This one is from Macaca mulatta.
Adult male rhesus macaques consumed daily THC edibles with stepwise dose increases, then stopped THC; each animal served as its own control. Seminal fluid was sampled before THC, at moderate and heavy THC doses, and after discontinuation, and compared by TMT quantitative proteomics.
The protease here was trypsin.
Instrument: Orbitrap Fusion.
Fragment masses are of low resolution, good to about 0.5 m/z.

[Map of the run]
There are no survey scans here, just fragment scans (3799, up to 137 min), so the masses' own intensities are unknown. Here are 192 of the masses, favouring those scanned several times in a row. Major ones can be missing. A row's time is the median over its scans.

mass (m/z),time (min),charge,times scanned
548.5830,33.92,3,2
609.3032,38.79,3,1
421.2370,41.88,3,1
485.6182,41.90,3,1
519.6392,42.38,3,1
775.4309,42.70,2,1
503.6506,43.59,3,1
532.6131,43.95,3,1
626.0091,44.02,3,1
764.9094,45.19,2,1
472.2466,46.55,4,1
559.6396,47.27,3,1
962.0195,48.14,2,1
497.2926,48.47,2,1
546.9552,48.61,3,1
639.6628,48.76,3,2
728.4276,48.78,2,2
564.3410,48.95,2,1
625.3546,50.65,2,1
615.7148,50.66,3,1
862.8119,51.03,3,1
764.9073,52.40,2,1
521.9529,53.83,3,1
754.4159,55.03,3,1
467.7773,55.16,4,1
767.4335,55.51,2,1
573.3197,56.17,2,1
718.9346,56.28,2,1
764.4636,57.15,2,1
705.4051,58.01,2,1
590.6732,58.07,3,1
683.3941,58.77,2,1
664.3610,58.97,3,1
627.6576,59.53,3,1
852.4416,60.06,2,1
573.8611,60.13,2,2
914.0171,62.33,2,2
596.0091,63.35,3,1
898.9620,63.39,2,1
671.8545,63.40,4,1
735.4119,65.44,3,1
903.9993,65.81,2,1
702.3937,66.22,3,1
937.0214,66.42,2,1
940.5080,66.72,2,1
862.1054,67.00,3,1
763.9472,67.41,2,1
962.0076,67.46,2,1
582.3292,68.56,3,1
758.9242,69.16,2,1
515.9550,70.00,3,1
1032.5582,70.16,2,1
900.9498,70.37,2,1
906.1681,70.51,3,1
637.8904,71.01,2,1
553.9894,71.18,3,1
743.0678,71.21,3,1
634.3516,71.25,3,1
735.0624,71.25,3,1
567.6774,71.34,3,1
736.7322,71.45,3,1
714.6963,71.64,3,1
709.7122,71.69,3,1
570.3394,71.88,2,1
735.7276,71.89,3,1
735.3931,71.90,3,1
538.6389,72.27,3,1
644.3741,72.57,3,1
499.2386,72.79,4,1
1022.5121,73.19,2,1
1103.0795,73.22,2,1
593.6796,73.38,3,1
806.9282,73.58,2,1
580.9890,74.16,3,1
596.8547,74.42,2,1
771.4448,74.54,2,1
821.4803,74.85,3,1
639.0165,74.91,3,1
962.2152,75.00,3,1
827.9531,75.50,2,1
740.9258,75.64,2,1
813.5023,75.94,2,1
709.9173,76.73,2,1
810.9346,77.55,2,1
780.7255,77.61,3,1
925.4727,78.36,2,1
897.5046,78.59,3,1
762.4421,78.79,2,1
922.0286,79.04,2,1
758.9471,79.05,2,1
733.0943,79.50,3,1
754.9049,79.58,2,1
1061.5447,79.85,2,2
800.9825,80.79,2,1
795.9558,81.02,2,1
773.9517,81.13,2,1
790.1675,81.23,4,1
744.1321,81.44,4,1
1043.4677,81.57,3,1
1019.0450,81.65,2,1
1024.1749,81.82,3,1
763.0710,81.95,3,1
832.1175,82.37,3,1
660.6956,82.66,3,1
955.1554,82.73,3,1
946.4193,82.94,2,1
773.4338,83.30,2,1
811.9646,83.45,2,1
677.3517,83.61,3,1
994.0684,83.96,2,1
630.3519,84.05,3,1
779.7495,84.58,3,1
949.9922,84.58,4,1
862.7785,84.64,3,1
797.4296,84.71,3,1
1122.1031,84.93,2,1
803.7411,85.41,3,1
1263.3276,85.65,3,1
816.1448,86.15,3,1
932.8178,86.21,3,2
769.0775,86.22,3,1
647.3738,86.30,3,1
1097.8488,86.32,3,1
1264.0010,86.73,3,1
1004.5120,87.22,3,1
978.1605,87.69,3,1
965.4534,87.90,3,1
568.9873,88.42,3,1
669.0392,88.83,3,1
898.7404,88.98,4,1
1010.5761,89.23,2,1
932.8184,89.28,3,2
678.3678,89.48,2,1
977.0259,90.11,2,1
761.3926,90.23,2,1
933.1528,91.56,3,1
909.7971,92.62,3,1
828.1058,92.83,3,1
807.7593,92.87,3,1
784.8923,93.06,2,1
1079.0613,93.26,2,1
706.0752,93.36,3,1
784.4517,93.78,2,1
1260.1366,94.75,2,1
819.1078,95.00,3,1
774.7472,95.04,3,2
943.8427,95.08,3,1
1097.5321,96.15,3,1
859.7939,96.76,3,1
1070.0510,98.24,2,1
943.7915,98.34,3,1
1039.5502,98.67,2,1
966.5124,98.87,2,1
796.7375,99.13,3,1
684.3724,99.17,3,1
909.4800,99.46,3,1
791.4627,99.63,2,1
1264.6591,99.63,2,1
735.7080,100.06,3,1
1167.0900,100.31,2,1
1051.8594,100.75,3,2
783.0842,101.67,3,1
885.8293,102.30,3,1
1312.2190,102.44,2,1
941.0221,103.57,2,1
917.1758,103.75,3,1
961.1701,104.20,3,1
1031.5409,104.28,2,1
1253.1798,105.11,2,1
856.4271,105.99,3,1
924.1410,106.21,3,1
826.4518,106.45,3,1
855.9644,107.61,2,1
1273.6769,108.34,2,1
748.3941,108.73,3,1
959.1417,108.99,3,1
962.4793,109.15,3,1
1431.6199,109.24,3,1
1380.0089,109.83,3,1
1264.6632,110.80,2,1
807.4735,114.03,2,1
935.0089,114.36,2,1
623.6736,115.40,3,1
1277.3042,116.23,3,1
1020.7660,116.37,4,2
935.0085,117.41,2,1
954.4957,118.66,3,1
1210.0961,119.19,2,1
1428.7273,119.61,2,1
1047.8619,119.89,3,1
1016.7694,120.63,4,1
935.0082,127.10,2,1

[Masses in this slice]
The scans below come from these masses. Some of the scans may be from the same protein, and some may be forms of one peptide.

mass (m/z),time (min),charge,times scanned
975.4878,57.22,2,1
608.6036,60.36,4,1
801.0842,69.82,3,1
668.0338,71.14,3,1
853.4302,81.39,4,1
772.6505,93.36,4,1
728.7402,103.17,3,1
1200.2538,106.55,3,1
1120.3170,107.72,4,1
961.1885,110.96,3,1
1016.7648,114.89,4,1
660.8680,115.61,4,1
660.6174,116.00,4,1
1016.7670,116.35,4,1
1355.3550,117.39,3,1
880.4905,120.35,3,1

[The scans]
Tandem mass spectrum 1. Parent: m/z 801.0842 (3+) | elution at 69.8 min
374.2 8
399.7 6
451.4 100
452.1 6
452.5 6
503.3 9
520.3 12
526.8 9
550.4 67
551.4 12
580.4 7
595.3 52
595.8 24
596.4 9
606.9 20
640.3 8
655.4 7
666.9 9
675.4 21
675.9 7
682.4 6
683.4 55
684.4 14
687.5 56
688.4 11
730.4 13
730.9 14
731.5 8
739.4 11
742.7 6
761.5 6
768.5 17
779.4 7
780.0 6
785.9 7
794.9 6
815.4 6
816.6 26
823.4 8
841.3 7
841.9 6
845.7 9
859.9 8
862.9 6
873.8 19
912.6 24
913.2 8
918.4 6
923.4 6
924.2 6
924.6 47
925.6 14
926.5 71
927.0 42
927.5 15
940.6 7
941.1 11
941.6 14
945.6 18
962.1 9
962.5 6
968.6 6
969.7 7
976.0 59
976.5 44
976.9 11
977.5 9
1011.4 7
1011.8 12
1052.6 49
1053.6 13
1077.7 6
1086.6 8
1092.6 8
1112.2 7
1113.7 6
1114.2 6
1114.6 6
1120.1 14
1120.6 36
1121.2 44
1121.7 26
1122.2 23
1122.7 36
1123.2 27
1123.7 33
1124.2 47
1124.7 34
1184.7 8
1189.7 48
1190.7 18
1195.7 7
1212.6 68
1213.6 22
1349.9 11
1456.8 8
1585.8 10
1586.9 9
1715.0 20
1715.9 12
Ion assignments: y1 451.4, b2-17 503.3, b2 520.3, y2 550.4, y2 isotope 551.4, y7^2 595.3, b7^2 606.9, y8^2 675.4, b3 683.4, b3 isotope 684.4, y3 687.5, y3 isotope 688.4, y9-18^2 730.4, y9^2 739.4, a4 768.5, b4-17 779.4, y4 816.6, y11^2 859.9, b5 924.6, b5 isotope 925.6, b12^2 926.5, y12^2 941.6, y5 945.6, b13^2 976.0, b6 1052.6, b6 isotope 1053.6, y6 1092.6, y7 1189.7, y7 isotope 1190.7, b7-17 1195.7, b7 1212.6, b7 isotope 1213.6, y8 1349.9, b9 1456.8, b10 1585.8, b10 isotope 1586.9, b11 1715.0, b11 isotope 1715.9
Matches: {"[TMTpro]-SQYLQQC[Carbamidomethyl]PFEEHVK[TMTpro]": "almost certain"}
Source protein: Albumin (ALB, Q28522)

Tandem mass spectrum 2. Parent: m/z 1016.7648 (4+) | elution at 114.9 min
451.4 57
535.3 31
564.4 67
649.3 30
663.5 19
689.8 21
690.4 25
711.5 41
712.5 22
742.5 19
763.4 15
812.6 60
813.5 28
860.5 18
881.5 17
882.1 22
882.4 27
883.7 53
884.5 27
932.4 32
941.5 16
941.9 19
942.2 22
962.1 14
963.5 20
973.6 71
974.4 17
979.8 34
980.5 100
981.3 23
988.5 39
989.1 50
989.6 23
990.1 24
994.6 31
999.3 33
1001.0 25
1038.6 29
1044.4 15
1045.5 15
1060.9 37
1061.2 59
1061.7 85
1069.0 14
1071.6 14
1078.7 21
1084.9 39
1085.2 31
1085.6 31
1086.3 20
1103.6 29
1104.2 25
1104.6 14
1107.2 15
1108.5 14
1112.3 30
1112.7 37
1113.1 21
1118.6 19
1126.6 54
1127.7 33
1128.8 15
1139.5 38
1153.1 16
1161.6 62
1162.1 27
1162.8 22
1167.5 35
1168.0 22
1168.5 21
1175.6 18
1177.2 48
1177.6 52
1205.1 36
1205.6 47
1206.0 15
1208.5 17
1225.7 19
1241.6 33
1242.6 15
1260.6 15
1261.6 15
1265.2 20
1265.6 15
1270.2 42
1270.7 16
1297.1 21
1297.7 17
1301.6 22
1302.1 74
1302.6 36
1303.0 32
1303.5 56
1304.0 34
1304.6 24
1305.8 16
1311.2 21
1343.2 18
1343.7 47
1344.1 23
Ion assignments: y1 451.4, b2 535.3, y2 564.4, b3 649.3, y9^2 689.8, y3 711.5, y3 isotope 712.5, y10^2 763.4, y4 812.6, y4 isotope 813.5, b13^2 882.1, y5 883.7, y5 isotope 884.5, b15^2 989.1, b16^2 1038.6, b7 1071.6, b17^2 1104.2, y7 1126.6, y7 isotope 1127.7, y27^3 1139.5, y28^3 1177.6, y8 1241.6, y8 isotope 1242.6, b20^2 1270.2, b21^2 1343.7
Matches: {"[TMTpro]-DDNPN[Deamidated]LPPLVRPEVDVMC[Carbamidomethyl]TAFHDNEATFLK[TMTpro]": "about even", "[TMTpro]-DDNPNLPPLVR[Deamidated]PEVDVMC[Carbamidomethyl]TAFHDNEATFLK[TMTpro]": "less likely", "[TMTpro]-DDN[Deamidated]PNLPPLVRPEVDVMC[Carbamidomethyl]TAFHDNEATFLK[TMTpro]": "less likely"}
Positional isomers that this scan does not fully resolve.
Source protein: Albumin (ALB, Q28522), if the peptide is right

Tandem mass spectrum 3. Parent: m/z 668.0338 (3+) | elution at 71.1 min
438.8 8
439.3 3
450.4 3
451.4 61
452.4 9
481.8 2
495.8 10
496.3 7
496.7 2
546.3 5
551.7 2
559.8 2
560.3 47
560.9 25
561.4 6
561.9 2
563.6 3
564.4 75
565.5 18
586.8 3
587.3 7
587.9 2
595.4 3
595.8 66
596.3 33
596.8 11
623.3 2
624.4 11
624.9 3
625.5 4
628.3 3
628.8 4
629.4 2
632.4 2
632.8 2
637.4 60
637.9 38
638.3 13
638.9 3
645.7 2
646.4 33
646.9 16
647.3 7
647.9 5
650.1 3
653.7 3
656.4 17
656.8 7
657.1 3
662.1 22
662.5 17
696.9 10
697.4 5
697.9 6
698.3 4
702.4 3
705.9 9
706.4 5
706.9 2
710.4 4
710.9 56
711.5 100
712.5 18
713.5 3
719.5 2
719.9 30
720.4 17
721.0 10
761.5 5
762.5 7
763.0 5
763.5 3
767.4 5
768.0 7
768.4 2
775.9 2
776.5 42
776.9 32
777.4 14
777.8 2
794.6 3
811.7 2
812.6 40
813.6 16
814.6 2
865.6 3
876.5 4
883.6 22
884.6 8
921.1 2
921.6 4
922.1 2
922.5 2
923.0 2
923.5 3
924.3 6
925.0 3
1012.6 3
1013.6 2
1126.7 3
Ion assignments: b5^2 438.8, y1 451.4, y1 isotope 452.4, b6^2 495.8, b7^2 560.3, y2 564.4, y2 isotope 565.5, b8^2 595.8, b3 624.4, b9-18^2 637.4, b9^2 646.4, precursor-18^3 662.1, b10-18^2 710.9, y3 711.5, y3 isotope 712.5, b10^2 719.9, b4 761.5, b11^2 776.5, y4-18 794.6, y4 812.6, y4 isotope 813.6, y5-18 865.6, b5 876.5, y5 883.6, y5 isotope 884.6, y6 1012.6, y6 isotope 1013.6, y7 1126.7
Matches: {"[TMTpro]-TAFHDNEATFLK[TMTpro]": "almost certain"}
Source protein: Albumin (ALB, Q28522)

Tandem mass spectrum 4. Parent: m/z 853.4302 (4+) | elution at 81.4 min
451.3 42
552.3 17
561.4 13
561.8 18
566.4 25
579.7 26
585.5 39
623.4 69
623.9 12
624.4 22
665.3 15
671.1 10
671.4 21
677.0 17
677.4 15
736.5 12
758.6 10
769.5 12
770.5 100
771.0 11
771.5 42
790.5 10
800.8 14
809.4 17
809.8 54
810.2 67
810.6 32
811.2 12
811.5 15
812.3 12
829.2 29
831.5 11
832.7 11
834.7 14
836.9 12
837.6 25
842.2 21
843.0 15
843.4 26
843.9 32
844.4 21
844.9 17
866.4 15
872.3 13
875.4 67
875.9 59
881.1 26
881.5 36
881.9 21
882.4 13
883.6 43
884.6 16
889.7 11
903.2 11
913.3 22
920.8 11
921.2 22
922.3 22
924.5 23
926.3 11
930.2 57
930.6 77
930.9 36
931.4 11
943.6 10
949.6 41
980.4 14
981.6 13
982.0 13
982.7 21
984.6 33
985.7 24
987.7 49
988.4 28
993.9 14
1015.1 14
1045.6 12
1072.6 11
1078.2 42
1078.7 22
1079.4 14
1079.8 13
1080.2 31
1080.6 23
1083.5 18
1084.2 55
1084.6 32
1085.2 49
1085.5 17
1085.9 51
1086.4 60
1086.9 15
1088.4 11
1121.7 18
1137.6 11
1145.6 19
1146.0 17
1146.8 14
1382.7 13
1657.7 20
Ion assignments: y1 451.3, y7^2 561.4, y2 566.4, y3 623.4, b3 665.3, b4 736.5, y4 770.5, b16^3 809.8, b18^3 881.5, y5 883.6, y5 isotope 884.6, b19^3 930.2, b6 980.4, y6 984.6, y6 isotope 985.7, b21^3 987.7, y12^2 1015.1, b13^2 1045.6, y13^2 1072.6, b14-18^2 1080.2, y7 1121.7, b15^2 1145.6, b10 1382.7, b12 1657.7
Matches: {"[TMTpro]-TC[Carbamidomethyl]VADESAEN[Deamidated]C[Carbamidomethyl]DK[TMTpro]SLHTLFGDK[TMTpro]": "highly likely"}
Source protein: Albumin (ALB, Q28522)

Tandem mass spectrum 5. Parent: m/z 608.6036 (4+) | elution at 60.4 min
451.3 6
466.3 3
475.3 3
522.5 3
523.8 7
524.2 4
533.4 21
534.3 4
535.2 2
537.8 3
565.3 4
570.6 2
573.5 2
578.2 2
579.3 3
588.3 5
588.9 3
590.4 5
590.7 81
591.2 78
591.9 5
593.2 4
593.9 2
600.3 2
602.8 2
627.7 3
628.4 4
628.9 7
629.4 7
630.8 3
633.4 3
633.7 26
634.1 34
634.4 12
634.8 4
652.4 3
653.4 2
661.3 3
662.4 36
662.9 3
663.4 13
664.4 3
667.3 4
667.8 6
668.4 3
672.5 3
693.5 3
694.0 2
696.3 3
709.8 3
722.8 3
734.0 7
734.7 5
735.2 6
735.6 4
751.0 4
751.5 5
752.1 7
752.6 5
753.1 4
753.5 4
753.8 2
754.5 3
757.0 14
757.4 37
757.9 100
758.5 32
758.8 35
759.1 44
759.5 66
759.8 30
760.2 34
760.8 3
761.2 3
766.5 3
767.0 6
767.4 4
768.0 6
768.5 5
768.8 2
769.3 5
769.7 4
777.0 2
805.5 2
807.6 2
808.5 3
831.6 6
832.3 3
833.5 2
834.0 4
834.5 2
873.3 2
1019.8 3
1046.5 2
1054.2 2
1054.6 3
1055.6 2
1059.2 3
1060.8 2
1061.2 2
Ion assignments: y1 451.3, b2 533.4, b2 isotope 534.3, y11^3 590.7, y12^3 634.1, a3 634.4, b3 662.4, y4 696.3, b4-18 757.4, y5 767.4, b6 1046.5
Matches: {"[TMTpro]-LDELRDEGK[TMTpro]ASSAK[TMTpro]": "almost certain"}
Source protein: Albumin (ALB, Q28522)

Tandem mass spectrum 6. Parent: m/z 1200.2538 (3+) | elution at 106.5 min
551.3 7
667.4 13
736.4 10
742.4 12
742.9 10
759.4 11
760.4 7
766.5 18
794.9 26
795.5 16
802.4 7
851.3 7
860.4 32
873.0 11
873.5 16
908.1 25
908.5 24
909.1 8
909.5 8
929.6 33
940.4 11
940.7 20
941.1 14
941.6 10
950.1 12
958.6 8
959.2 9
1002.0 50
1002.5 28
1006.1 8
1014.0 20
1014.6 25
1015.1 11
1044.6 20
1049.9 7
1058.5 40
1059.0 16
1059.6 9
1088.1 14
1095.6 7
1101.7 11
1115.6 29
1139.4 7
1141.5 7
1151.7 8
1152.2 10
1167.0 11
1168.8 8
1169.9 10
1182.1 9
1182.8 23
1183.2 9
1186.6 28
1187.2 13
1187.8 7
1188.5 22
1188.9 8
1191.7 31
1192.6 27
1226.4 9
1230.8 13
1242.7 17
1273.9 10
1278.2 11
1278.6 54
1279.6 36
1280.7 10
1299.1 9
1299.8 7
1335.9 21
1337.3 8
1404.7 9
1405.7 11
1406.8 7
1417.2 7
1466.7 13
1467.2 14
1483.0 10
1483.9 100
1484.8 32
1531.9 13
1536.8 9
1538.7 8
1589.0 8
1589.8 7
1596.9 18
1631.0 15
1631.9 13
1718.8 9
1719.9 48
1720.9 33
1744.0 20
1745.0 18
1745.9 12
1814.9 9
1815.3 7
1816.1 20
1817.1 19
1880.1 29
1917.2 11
Ion assignments: b7^2 551.3, y3 667.4, y4 766.5, b11^2 794.9, b4 802.4, b12^2 860.4, b5 873.5, y5 929.6, y15^2 940.7, b15^2 1002.0, b6 1002.5, y16^2 1006.1, y6 1044.6, b16^2 1058.5, b7 1101.7, y7 1115.6, b18-18^2 1141.5, y8-18 1168.8, y8 1186.6, b8 1230.8, b20^2 1242.7, b21^2 1278.2, y21^2 1299.1, y9 1299.8, b22^2 1335.9, b23^2 1417.2, b24^2 or y11-17 1466.7, y11 1483.9, y11 isotope 1484.8, y12 1596.9, b12 1719.9, b12 isotope 1720.9, y15 1880.1
Matches: {"[TMTpro]-SHC[Carbamidomethyl]LAEVENDEMPADLPSLAADYVESK[TMTpro]": "almost certain"}
Source protein: Albumin (ALB, Q28522)

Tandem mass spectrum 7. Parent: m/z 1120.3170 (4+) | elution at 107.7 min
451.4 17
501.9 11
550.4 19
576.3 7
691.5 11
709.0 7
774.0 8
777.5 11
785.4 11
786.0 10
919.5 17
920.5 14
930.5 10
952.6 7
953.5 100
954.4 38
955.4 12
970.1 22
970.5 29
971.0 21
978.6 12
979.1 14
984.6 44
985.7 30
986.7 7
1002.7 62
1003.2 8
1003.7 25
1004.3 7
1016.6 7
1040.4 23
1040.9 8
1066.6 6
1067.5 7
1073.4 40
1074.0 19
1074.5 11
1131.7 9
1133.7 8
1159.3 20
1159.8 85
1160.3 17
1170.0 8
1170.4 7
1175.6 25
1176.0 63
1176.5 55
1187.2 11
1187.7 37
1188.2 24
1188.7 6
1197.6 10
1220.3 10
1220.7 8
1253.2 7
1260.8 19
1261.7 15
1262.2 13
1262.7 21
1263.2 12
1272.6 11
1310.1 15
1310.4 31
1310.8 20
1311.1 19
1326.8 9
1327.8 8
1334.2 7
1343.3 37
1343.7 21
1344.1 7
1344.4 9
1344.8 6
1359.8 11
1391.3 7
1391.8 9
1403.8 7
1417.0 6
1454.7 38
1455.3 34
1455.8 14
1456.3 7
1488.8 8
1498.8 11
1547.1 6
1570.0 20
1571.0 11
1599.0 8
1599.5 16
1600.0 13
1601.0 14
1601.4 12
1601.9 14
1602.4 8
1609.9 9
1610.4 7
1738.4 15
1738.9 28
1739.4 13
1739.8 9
Ion assignments: y1 451.4, y6^2 501.9, y2 550.4, y4 777.5, b6 953.5, b6 isotope 954.4, y6-18 984.6, y6-18 isotope 985.7, y6 1002.7, b21^3 1040.4, b22^3 1073.4, y7 1131.7, y24^3 1176.0, b8 1187.7, y8 1260.8, y8 isotope 1261.7, b27^3 1272.6, b28^3 1310.4, b29^3 1343.3, y9 1359.8, b19^2 1454.7, y11 1570.0, y11 isotope 1571.0, b24^2 1738.4
Matches: {"[TMTpro]-C[Carbamidomethyl]C[Carbamidomethyl]AAADPHEC[Carbamidomethyl]YAK[TMTpro]VFDEFQPLVEEPQNLVK[TMTpro] as its M+1 isotope": "highly likely"}
Source protein: Albumin (ALB, Q28522)

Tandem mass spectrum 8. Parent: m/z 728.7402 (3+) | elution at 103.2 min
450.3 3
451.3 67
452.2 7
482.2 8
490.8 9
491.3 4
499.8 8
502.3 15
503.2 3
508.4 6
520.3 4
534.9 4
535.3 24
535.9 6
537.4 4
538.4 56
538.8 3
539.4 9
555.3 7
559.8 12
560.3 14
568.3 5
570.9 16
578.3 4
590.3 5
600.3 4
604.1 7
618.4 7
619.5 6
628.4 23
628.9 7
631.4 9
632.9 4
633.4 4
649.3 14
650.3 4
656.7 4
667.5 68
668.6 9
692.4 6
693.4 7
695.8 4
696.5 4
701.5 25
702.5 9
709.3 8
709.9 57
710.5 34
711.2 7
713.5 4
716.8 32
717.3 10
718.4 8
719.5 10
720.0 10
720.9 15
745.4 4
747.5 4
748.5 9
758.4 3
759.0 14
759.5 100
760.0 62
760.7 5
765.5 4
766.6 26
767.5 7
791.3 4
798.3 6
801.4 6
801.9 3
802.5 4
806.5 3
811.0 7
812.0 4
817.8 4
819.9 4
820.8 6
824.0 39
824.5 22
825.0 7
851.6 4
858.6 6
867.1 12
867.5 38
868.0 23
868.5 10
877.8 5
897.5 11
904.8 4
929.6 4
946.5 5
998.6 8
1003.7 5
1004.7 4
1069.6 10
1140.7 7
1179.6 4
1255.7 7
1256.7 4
Relative to scan 6, this peptide measures about 1414.54 Da lighter. Recurring here: that scan's y3, y4 and y5. Shifted by that mass, divided by the ion's charge: scan 6's b20^2 to 535.3 (b8^2 here), b21^2 to 570.9 (b9^2 here), b22^2 to 628.4 (b10^2 here), b23^2 to 709.9 (b11^2 here).
Ion assignments: y1 451.3, y1 isotope 452.2, b7-18^2 490.8, b8^2 535.3, y2 538.4, a3 560.3, b9^2 570.9, b10^2 628.4, y3-18 649.3, y3-18 isotope 650.3, y3 667.5, y3 isotope 668.6, b4 701.5, b4 isotope 702.5, b11^2 709.9, y4-18 748.5, b12^2 759.5, y4 766.6, y4 isotope 767.5, b13^2 824.0, b14^2 867.5, y5 929.6, b7 998.6, b8 1069.6, b9 1140.7, b10 1255.7, b10 isotope 1256.7
Matches: {"[TMTpro]-PADLPSLAADYVESK[TMTpro]": "almost certain"}
Source protein: Albumin (ALB, Q28522)

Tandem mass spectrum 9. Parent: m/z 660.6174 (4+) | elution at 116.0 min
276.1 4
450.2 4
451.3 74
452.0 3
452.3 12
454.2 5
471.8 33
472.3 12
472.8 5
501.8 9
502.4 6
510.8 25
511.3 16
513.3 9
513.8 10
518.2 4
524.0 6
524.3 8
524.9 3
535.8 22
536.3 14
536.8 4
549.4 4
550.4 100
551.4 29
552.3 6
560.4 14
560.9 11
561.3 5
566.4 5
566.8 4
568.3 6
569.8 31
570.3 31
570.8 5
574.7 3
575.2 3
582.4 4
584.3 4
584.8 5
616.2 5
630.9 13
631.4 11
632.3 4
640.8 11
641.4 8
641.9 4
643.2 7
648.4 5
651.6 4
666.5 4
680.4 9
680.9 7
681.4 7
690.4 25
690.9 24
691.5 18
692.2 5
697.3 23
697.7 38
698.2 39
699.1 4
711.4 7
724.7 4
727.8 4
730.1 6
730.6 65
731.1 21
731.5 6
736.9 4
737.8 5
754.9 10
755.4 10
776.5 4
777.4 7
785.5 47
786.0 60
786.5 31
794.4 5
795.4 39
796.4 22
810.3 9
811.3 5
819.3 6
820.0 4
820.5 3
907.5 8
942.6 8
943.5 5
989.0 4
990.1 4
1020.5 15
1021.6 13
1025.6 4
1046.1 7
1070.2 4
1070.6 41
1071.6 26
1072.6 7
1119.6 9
Ion assignments: y1 451.3, b5^2 471.8, y6^2 501.8, y2 550.4, y8^2 630.9, b8^2 640.8, b3-18 648.4, b3 666.5, y9^2 680.4, b9^2 690.4, b10^2 754.9, y11^2 785.5, b4 795.4, b4 isotope 796.4, b5 942.6, b5 isotope 943.5, b14^2 989.0, b6 1070.6, b6 isotope 1071.6
Matches: {"[TMTpro]-VFDEFQPLVEEPQNLVK[TMTpro]": "almost certain"}
Source protein: Albumin (ALB, Q28522)

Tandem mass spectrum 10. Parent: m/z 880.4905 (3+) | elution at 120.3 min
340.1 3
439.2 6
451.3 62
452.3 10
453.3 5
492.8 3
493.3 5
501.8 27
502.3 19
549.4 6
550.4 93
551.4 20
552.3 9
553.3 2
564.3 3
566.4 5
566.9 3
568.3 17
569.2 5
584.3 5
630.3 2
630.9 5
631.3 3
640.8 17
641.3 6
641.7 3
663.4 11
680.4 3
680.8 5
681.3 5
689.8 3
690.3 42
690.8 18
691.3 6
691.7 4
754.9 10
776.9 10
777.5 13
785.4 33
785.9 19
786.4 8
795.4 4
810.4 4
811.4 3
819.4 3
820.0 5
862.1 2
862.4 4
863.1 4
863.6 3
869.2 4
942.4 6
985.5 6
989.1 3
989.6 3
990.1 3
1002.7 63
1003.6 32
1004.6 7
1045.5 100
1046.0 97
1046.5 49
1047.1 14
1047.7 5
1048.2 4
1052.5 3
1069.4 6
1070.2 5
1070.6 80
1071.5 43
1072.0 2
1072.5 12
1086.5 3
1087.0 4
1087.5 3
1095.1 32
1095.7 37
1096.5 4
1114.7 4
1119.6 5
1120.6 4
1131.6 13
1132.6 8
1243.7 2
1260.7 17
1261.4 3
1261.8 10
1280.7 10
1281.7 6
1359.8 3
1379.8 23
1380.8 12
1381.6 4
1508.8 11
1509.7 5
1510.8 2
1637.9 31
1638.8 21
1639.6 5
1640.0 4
Same neutral mass as scan 9, at another charge, but 4 min later. Recurring here: that scan's b10^2, b14^2, y1, y2, y6^2, y8^2, y9^2 and y11^2.
Ion assignments: y1 451.3, y1 isotope 452.3, y6^2 501.8, y2 550.4, y7^2 566.4, y8^2 630.9, b8^2 640.8, y3 663.4, y9^2 680.4, b9^2 690.3, b10^2 754.9, y4 777.5, y11^2 785.4, b4 795.4, b11^2 819.4, b5 942.4, b14^2 989.1, y6 1002.7, y6 isotope 1003.6, b15^2 1046.0, b6 1070.6, b6 isotope 1071.5, b16^2 1095.1, y7-17 1114.7, y7 1131.6, y7 isotope 1132.6, y8-17 1243.7, y8 1260.7, b8 1280.7, b8 isotope 1281.7, y9 1359.8, b9 1379.8, b9 isotope 1380.8, b10 1508.8, b10 isotope 1509.7, b11 1637.9, b11 isotope 1638.8
Matches: {"[TMTpro]-VFDEFQPLVEEPQNLVK[TMTpro]": "almost certain"}
Source protein: Albumin (ALB, Q28522)

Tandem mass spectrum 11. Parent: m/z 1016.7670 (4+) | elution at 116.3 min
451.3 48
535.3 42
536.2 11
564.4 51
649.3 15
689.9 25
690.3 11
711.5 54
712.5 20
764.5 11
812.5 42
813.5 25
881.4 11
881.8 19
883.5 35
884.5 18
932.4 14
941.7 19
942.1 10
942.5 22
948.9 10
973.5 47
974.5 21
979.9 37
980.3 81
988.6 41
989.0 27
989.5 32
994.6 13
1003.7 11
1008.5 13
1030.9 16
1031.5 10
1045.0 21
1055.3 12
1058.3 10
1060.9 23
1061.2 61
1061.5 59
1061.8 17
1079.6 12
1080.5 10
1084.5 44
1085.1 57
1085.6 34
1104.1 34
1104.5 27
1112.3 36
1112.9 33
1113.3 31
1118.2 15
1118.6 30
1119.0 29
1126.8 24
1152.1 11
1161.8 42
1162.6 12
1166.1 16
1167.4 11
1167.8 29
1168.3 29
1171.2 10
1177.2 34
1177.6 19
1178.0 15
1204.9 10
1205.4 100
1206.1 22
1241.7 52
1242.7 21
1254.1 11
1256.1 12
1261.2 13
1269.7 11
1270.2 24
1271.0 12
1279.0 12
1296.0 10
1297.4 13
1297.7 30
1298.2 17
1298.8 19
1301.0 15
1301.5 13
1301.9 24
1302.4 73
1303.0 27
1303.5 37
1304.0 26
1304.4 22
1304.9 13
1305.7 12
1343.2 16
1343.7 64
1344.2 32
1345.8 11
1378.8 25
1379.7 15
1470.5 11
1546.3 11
Ion assignments: y1 451.3, b2 535.3, b2 isotope 536.2, y2 564.4, b3 649.3, y3 711.5, y3 isotope 712.5, y4 812.5, y4 isotope 813.5, y5 883.5, y5 isotope 884.5, b6 973.5, b6 isotope 974.5, b23^3 or b15-18^2 979.9, b15^2 988.6, y6-18 994.6, b25^3 1061.2, b26^3 1084.5, b17^2 1104.1, b27^3 1118.6, y7 1126.8, y28^3 1177.2, y8 1241.7, y8 isotope 1242.7, b20^2 1269.7, b21^2 1343.7, y9 1378.8
Matches: {"[TMTpro]-DDNPNLPPLVRPEVDVMC[Carbamidomethyl]TAFHDNEATFLK[TMTpro] as its M+1 isotope": "about even", "[TMTpro]-DDNPNLPPLVR[Deamidated]PEVDVMC[Carbamidomethyl]TAFHDNEATFLK[TMTpro]": "less likely", "[TMTpro]-DDNPN[Deamidated]LPPLVRPEVDVMC[Carbamidomethyl]TAFHDNEATFLK[TMTpro]": "less likely"}
Source protein: Albumin (ALB, Q28522), if the peptide is right

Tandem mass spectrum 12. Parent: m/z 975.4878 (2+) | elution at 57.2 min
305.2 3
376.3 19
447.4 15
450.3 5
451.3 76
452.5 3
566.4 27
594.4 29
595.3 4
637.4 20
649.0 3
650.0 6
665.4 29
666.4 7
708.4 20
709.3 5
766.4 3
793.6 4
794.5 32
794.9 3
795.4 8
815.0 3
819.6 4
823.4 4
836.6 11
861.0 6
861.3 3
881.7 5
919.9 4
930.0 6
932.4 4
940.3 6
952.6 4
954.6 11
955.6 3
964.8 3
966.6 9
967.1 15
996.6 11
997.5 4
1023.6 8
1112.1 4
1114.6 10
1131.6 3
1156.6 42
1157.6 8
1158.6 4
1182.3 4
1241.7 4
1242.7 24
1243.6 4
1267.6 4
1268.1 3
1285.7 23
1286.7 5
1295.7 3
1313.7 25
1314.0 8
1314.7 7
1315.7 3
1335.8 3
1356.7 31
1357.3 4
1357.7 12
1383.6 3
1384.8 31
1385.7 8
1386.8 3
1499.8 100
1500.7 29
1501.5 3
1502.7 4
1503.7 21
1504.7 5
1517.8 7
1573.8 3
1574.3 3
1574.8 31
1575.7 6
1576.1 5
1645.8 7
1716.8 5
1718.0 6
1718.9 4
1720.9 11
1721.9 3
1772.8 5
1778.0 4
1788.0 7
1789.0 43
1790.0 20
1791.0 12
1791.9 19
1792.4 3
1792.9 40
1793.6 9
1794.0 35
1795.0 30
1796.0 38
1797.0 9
Ion assignments: b1 376.3, b2 447.4, y1 451.3, y1 isotope 452.5, y2 or a3 566.4, b3 594.4, b3 isotope 595.3, y3 637.4, b4 665.4, b4 isotope 666.4, y4 708.4, y4 isotope 709.3, b5 794.5, y5 836.6, b6 954.6, b6 isotope 955.6, precursor-18^2 966.6, y6 996.6, y6 isotope 997.5, b7 1114.6, y7 1156.6, y7 isotope 1157.6, b8 1242.7, b8 isotope 1243.6, y8-18 1267.6, y8 1285.7, y8 isotope 1286.7, b9-18 1295.7, b9 1313.7, y9 1356.7, b10 1384.8, b10 isotope 1385.7, b11 1499.8, b11 isotope 1500.7, y10 1503.7, y10 isotope 1504.7, y11 1574.8, y11 isotope 1575.7
Matches: {"[TMTpro]-AAFAEC[Carbamidomethyl]C[Carbamidomethyl]QAADK[TMTpro]": "almost certain"}
Source protein: Albumin (ALB, Q28522)

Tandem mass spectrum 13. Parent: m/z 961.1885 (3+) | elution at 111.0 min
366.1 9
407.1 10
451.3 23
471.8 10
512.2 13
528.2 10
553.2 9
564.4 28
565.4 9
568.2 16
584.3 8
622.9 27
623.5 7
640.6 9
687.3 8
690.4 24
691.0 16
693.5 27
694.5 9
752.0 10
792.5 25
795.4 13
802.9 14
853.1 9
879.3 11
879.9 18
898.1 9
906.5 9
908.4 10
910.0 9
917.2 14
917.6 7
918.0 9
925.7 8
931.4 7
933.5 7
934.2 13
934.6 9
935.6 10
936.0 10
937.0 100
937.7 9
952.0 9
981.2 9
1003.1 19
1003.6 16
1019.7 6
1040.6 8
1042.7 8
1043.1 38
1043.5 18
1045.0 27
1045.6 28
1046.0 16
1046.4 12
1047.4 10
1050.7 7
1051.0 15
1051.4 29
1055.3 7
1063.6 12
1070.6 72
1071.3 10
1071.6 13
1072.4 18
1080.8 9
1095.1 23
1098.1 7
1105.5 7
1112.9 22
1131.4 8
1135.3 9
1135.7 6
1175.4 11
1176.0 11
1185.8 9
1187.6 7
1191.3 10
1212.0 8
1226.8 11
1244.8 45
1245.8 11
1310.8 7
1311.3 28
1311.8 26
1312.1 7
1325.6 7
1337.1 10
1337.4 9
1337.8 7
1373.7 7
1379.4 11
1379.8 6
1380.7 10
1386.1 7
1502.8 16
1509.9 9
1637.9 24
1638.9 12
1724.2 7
Against scan 10, the neutral mass is about 242.09 Da heavier. Shared peaks include scan 10's b4, b6, b9, b9^2, b11, b15^2 and b16^2. Moved by the same mass, divided by the ion's charge: scan 10's y1 to 693.5 (y3 here), y2 to 792.5 (y4 here), y4 to 1019.7 (y6 here), y6 to 1244.8 (y8 here), y6^2 to 622.9 (y8^2 here).
Ion assignments: y8^2 622.9, y9^2 687.3, b9^2 690.4, y3 693.5, y3 isotope 694.5, y10^2 752.0, y4 792.5, b4 795.4, y13^2 906.5, y6 1019.7, b15^2 1045.6, b6 1070.6, b16^2 1095.1, y8 1244.8, y8 isotope 1245.8, b17^2 1311.3, b9 1379.8, y10 1502.8, b11 1637.9, b11 isotope 1638.9
Matches: {"[TMTpro]-VFDEFQPLVEEPQNLVK[TMTpro]QN": "almost certain"}
Source protein: Albumin (ALB, Q28522)

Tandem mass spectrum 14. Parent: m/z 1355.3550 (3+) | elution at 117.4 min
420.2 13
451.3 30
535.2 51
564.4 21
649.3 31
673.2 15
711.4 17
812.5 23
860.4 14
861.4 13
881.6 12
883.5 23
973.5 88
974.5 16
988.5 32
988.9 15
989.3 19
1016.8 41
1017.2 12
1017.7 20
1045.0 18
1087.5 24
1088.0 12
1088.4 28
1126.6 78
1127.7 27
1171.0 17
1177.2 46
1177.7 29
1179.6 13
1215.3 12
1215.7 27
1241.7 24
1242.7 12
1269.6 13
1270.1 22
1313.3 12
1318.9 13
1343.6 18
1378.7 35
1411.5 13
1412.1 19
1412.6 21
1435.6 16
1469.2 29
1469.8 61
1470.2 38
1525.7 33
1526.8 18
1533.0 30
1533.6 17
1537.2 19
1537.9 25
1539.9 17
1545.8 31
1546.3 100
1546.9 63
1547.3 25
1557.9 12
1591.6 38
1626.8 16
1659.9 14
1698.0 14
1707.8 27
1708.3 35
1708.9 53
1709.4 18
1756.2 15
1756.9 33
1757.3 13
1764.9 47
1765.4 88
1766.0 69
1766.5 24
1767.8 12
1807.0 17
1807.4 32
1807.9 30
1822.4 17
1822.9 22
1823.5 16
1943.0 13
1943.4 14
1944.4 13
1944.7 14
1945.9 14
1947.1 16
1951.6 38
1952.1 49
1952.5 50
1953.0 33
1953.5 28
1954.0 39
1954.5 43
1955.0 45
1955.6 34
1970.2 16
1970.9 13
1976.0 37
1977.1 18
Ion assignments: b1 420.2, y1 451.3, b2 535.2, y2 564.4, b3 649.3, y3 711.4, y4 812.5, y5 883.5, b15^2 988.9, y7 1126.6, y7 isotope 1127.7, y28^3 1177.2, y8 1241.7, y8 isotope 1242.7, b20^2 1270.1, b21^2 1343.6, y9 1378.7, b22^2 1412.6, b23^2 1469.8, y10 1525.7, y24^2 1545.8, b25^2 1591.6, b26^2 1626.8, y26^2 1659.9, y12 1698.0, y27^2 1708.3, y28^2 1765.4, b29^2 1807.4, y29^2 1822.9
Matches: {"[TMTpro]-DDNPN[Deamidated]LPPLVRPEVDVMC[Carbamidomethyl]TAFHDNEATFLK[TMTpro]": "about even", "[TMTpro]-DDNPNLPPLVRPEVDVMC[Carbamidomethyl]TAFHDNEATFLK[TMTpro] as its M+1 isotope": "less likely", "[TMTpro]-DDN[Deamidated]PNLPPLVRPEVDVMC[Carbamidomethyl]TAFHDNEATFLK[TMTpro]": "less likely"}
Source protein: Albumin (ALB, Q28522), if the peptide is right

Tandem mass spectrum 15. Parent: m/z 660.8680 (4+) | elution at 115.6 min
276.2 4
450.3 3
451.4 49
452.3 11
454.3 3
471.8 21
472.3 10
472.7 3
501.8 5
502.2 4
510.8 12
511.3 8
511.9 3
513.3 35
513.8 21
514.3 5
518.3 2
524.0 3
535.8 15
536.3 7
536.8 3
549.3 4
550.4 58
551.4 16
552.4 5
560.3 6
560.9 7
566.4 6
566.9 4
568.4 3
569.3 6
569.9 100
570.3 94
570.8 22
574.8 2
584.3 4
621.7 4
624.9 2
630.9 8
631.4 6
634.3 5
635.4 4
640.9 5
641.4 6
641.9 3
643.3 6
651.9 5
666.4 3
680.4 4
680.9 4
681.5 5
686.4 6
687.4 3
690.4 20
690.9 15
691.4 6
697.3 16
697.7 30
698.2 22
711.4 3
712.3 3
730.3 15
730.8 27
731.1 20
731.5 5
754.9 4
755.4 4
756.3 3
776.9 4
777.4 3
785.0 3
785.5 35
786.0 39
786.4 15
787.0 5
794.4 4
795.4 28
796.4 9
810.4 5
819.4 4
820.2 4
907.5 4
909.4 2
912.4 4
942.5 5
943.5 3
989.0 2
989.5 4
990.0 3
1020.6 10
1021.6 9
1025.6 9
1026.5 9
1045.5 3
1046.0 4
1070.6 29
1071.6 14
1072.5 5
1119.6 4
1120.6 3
Ion assignments: y1 451.4, y1 isotope 452.3, b5^2 471.8, b6^2 535.8, y2 550.4, y8^2 630.9, b3 666.4, b9^2 690.4, y11^2 786.0, b4 795.4, b4 isotope 796.4, b5 942.5, b5 isotope 943.5, b6 1070.6, b6 isotope 1071.6
Matches: {"[TMTpro]-VFDEFQPLVEEPQNLVK[TMTpro] as its M+1 isotope": "more likely than not", "[TMTpro]-VFDEFQPLVEEPQ[Deamidated]NLVK[TMTpro]": "less likely", "[TMTpro]-VFDEFQPLVEEPQN[Deamidated]LVK[TMTpro]": "less likely"}
Source protein: Albumin (ALB, Q28522)

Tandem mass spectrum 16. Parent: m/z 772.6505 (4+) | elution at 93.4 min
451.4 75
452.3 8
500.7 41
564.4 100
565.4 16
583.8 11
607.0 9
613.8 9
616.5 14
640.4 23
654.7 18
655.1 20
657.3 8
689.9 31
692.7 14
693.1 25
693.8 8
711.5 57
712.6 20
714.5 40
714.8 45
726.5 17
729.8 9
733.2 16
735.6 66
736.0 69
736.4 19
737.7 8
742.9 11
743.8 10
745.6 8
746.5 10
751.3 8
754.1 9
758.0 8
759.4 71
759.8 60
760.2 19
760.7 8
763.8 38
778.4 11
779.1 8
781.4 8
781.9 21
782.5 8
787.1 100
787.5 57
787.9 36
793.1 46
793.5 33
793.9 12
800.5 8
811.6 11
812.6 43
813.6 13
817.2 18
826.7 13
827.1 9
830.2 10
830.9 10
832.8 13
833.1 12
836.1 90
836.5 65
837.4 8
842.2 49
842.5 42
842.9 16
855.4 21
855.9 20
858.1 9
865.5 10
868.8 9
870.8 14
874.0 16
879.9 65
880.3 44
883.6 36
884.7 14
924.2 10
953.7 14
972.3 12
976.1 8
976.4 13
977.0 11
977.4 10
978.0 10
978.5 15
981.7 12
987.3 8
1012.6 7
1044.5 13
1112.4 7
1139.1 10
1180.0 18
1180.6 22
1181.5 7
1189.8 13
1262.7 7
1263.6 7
Against scan 3, the neutral mass is about 1085.49 Da heavier. Shared peaks include scan 3's y1, y2, y3, y4, y5 and y6. Moved by the same mass, divided by the ion's charge: scan 3's b5^2 to 981.7 (b14^2 here), b10^2 to 1262.7 (b19^2 here).
Ion assignments: y1 451.4, y1 isotope 452.3, b6^2 500.7, y2 564.4, y2 isotope 565.4, b3-17 640.4, b3 657.3, y9^2 689.9, y3 711.5, y3 isotope 712.6, b16^3 736.0, b10^2 746.5, y10^2 763.8, b11^2 781.9, y4 812.6, y4 isotope 813.6, b19^3 842.2, b12^2 855.4, y5-18 865.5, b20^3 879.9, y5 883.6, y5 isotope 884.7, b13^2 924.2, b14^2 981.7, y6 1012.6, y15^2 1044.5, b19^2 1262.7
Matches: {"[TMTpro]-VRPEVDVMC[Carbamidomethyl]TAFHDNEATFLK[TMTpro]": "almost certain"}
Source protein: Albumin (ALB, Q28522)

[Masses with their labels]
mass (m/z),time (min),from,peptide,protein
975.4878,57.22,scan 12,[TMTpro]-AAFAEC[Carbamidomethyl]C[Carbamidomethyl]QAADK[TMTpro],ALB
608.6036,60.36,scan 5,[TMTpro]-LDELRDEGK[TMTpro]ASSAK[TMTpro],ALB
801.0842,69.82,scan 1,[TMTpro]-SQYLQQC[Carbamidomethyl]PFEEHVK[TMTpro],ALB
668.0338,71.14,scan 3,[TMTpro]-TAFHDNEATFLK[TMTpro],ALB
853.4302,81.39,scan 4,[TMTpro]-TC[Carbamidomethyl]VADESAEN[Deamidated]C[Carbamidomethyl]DK[TMTpro]SLHTLFGDK[TMTpro],ALB
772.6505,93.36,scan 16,[TMTpro]-VRPEVDVMC[Carbamidomethyl]TAFHDNEATFLK[TMTpro],ALB
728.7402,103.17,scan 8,[TMTpro]-PADLPSLAADYVESK[TMTpro],ALB
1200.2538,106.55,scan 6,[TMTpro]-SHC[Carbamidomethyl]LAEVENDEMPADLPSLAADYVESK[TMTpro],ALB
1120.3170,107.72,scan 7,[TMTpro]-C[Carbamidomethyl]C[Carbamidomethyl]AAADPHEC[Carbamidomethyl]YAK[TMTpro]VFDEFQPLVEEPQNLVK[TMTpro] as its M+1 isotope,ALB
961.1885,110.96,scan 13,[TMTpro]-VFDEFQPLVEEPQNLVK[TMTpro]QN,ALB
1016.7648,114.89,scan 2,[TMTpro]-DDNPN[Deamidated]LPPLVRPEVDVMC[Carbamidomethyl]TAFHDNEATFLK[TMTpro] (only a guess),"ALB, if the peptide is right"
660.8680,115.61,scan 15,[TMTpro]-VFDEFQPLVEEPQNLVK[TMTpro] as its M+1 isotope (modification uncertain),ALB
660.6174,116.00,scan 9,[TMTpro]-VFDEFQPLVEEPQNLVK[TMTpro],ALB
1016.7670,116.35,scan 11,[TMTpro]-DDNPNLPPLVRPEVDVMC[Carbamidomethyl]TAFHDNEATFLK[TMTpro] as its M+1 isotope (only a guess),"ALB, if the peptide is right"
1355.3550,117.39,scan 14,[TMTpro]-DDNPN[Deamidated]LPPLVRPEVDVMC[Carbamidomethyl]TAFHDNEATFLK[TMTpro] (only a guess),"ALB, if the peptide is right"
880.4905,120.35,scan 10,[TMTpro]-VFDEFQPLVEEPQNLVK[TMTpro],ALB

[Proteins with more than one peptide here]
- Scans 1, 3, 4, 5, 6, 7, 8, 9, 10, 12, 13, 15 and 16: 11 peptides of Albumin (ALB, Q28522). These scans cover residues 44-57, 68-89, 132-152, 179-190, 198-211, 303-329 and 376-407 of its 600 residues. Scans 2, 11 and 14 may belong here too.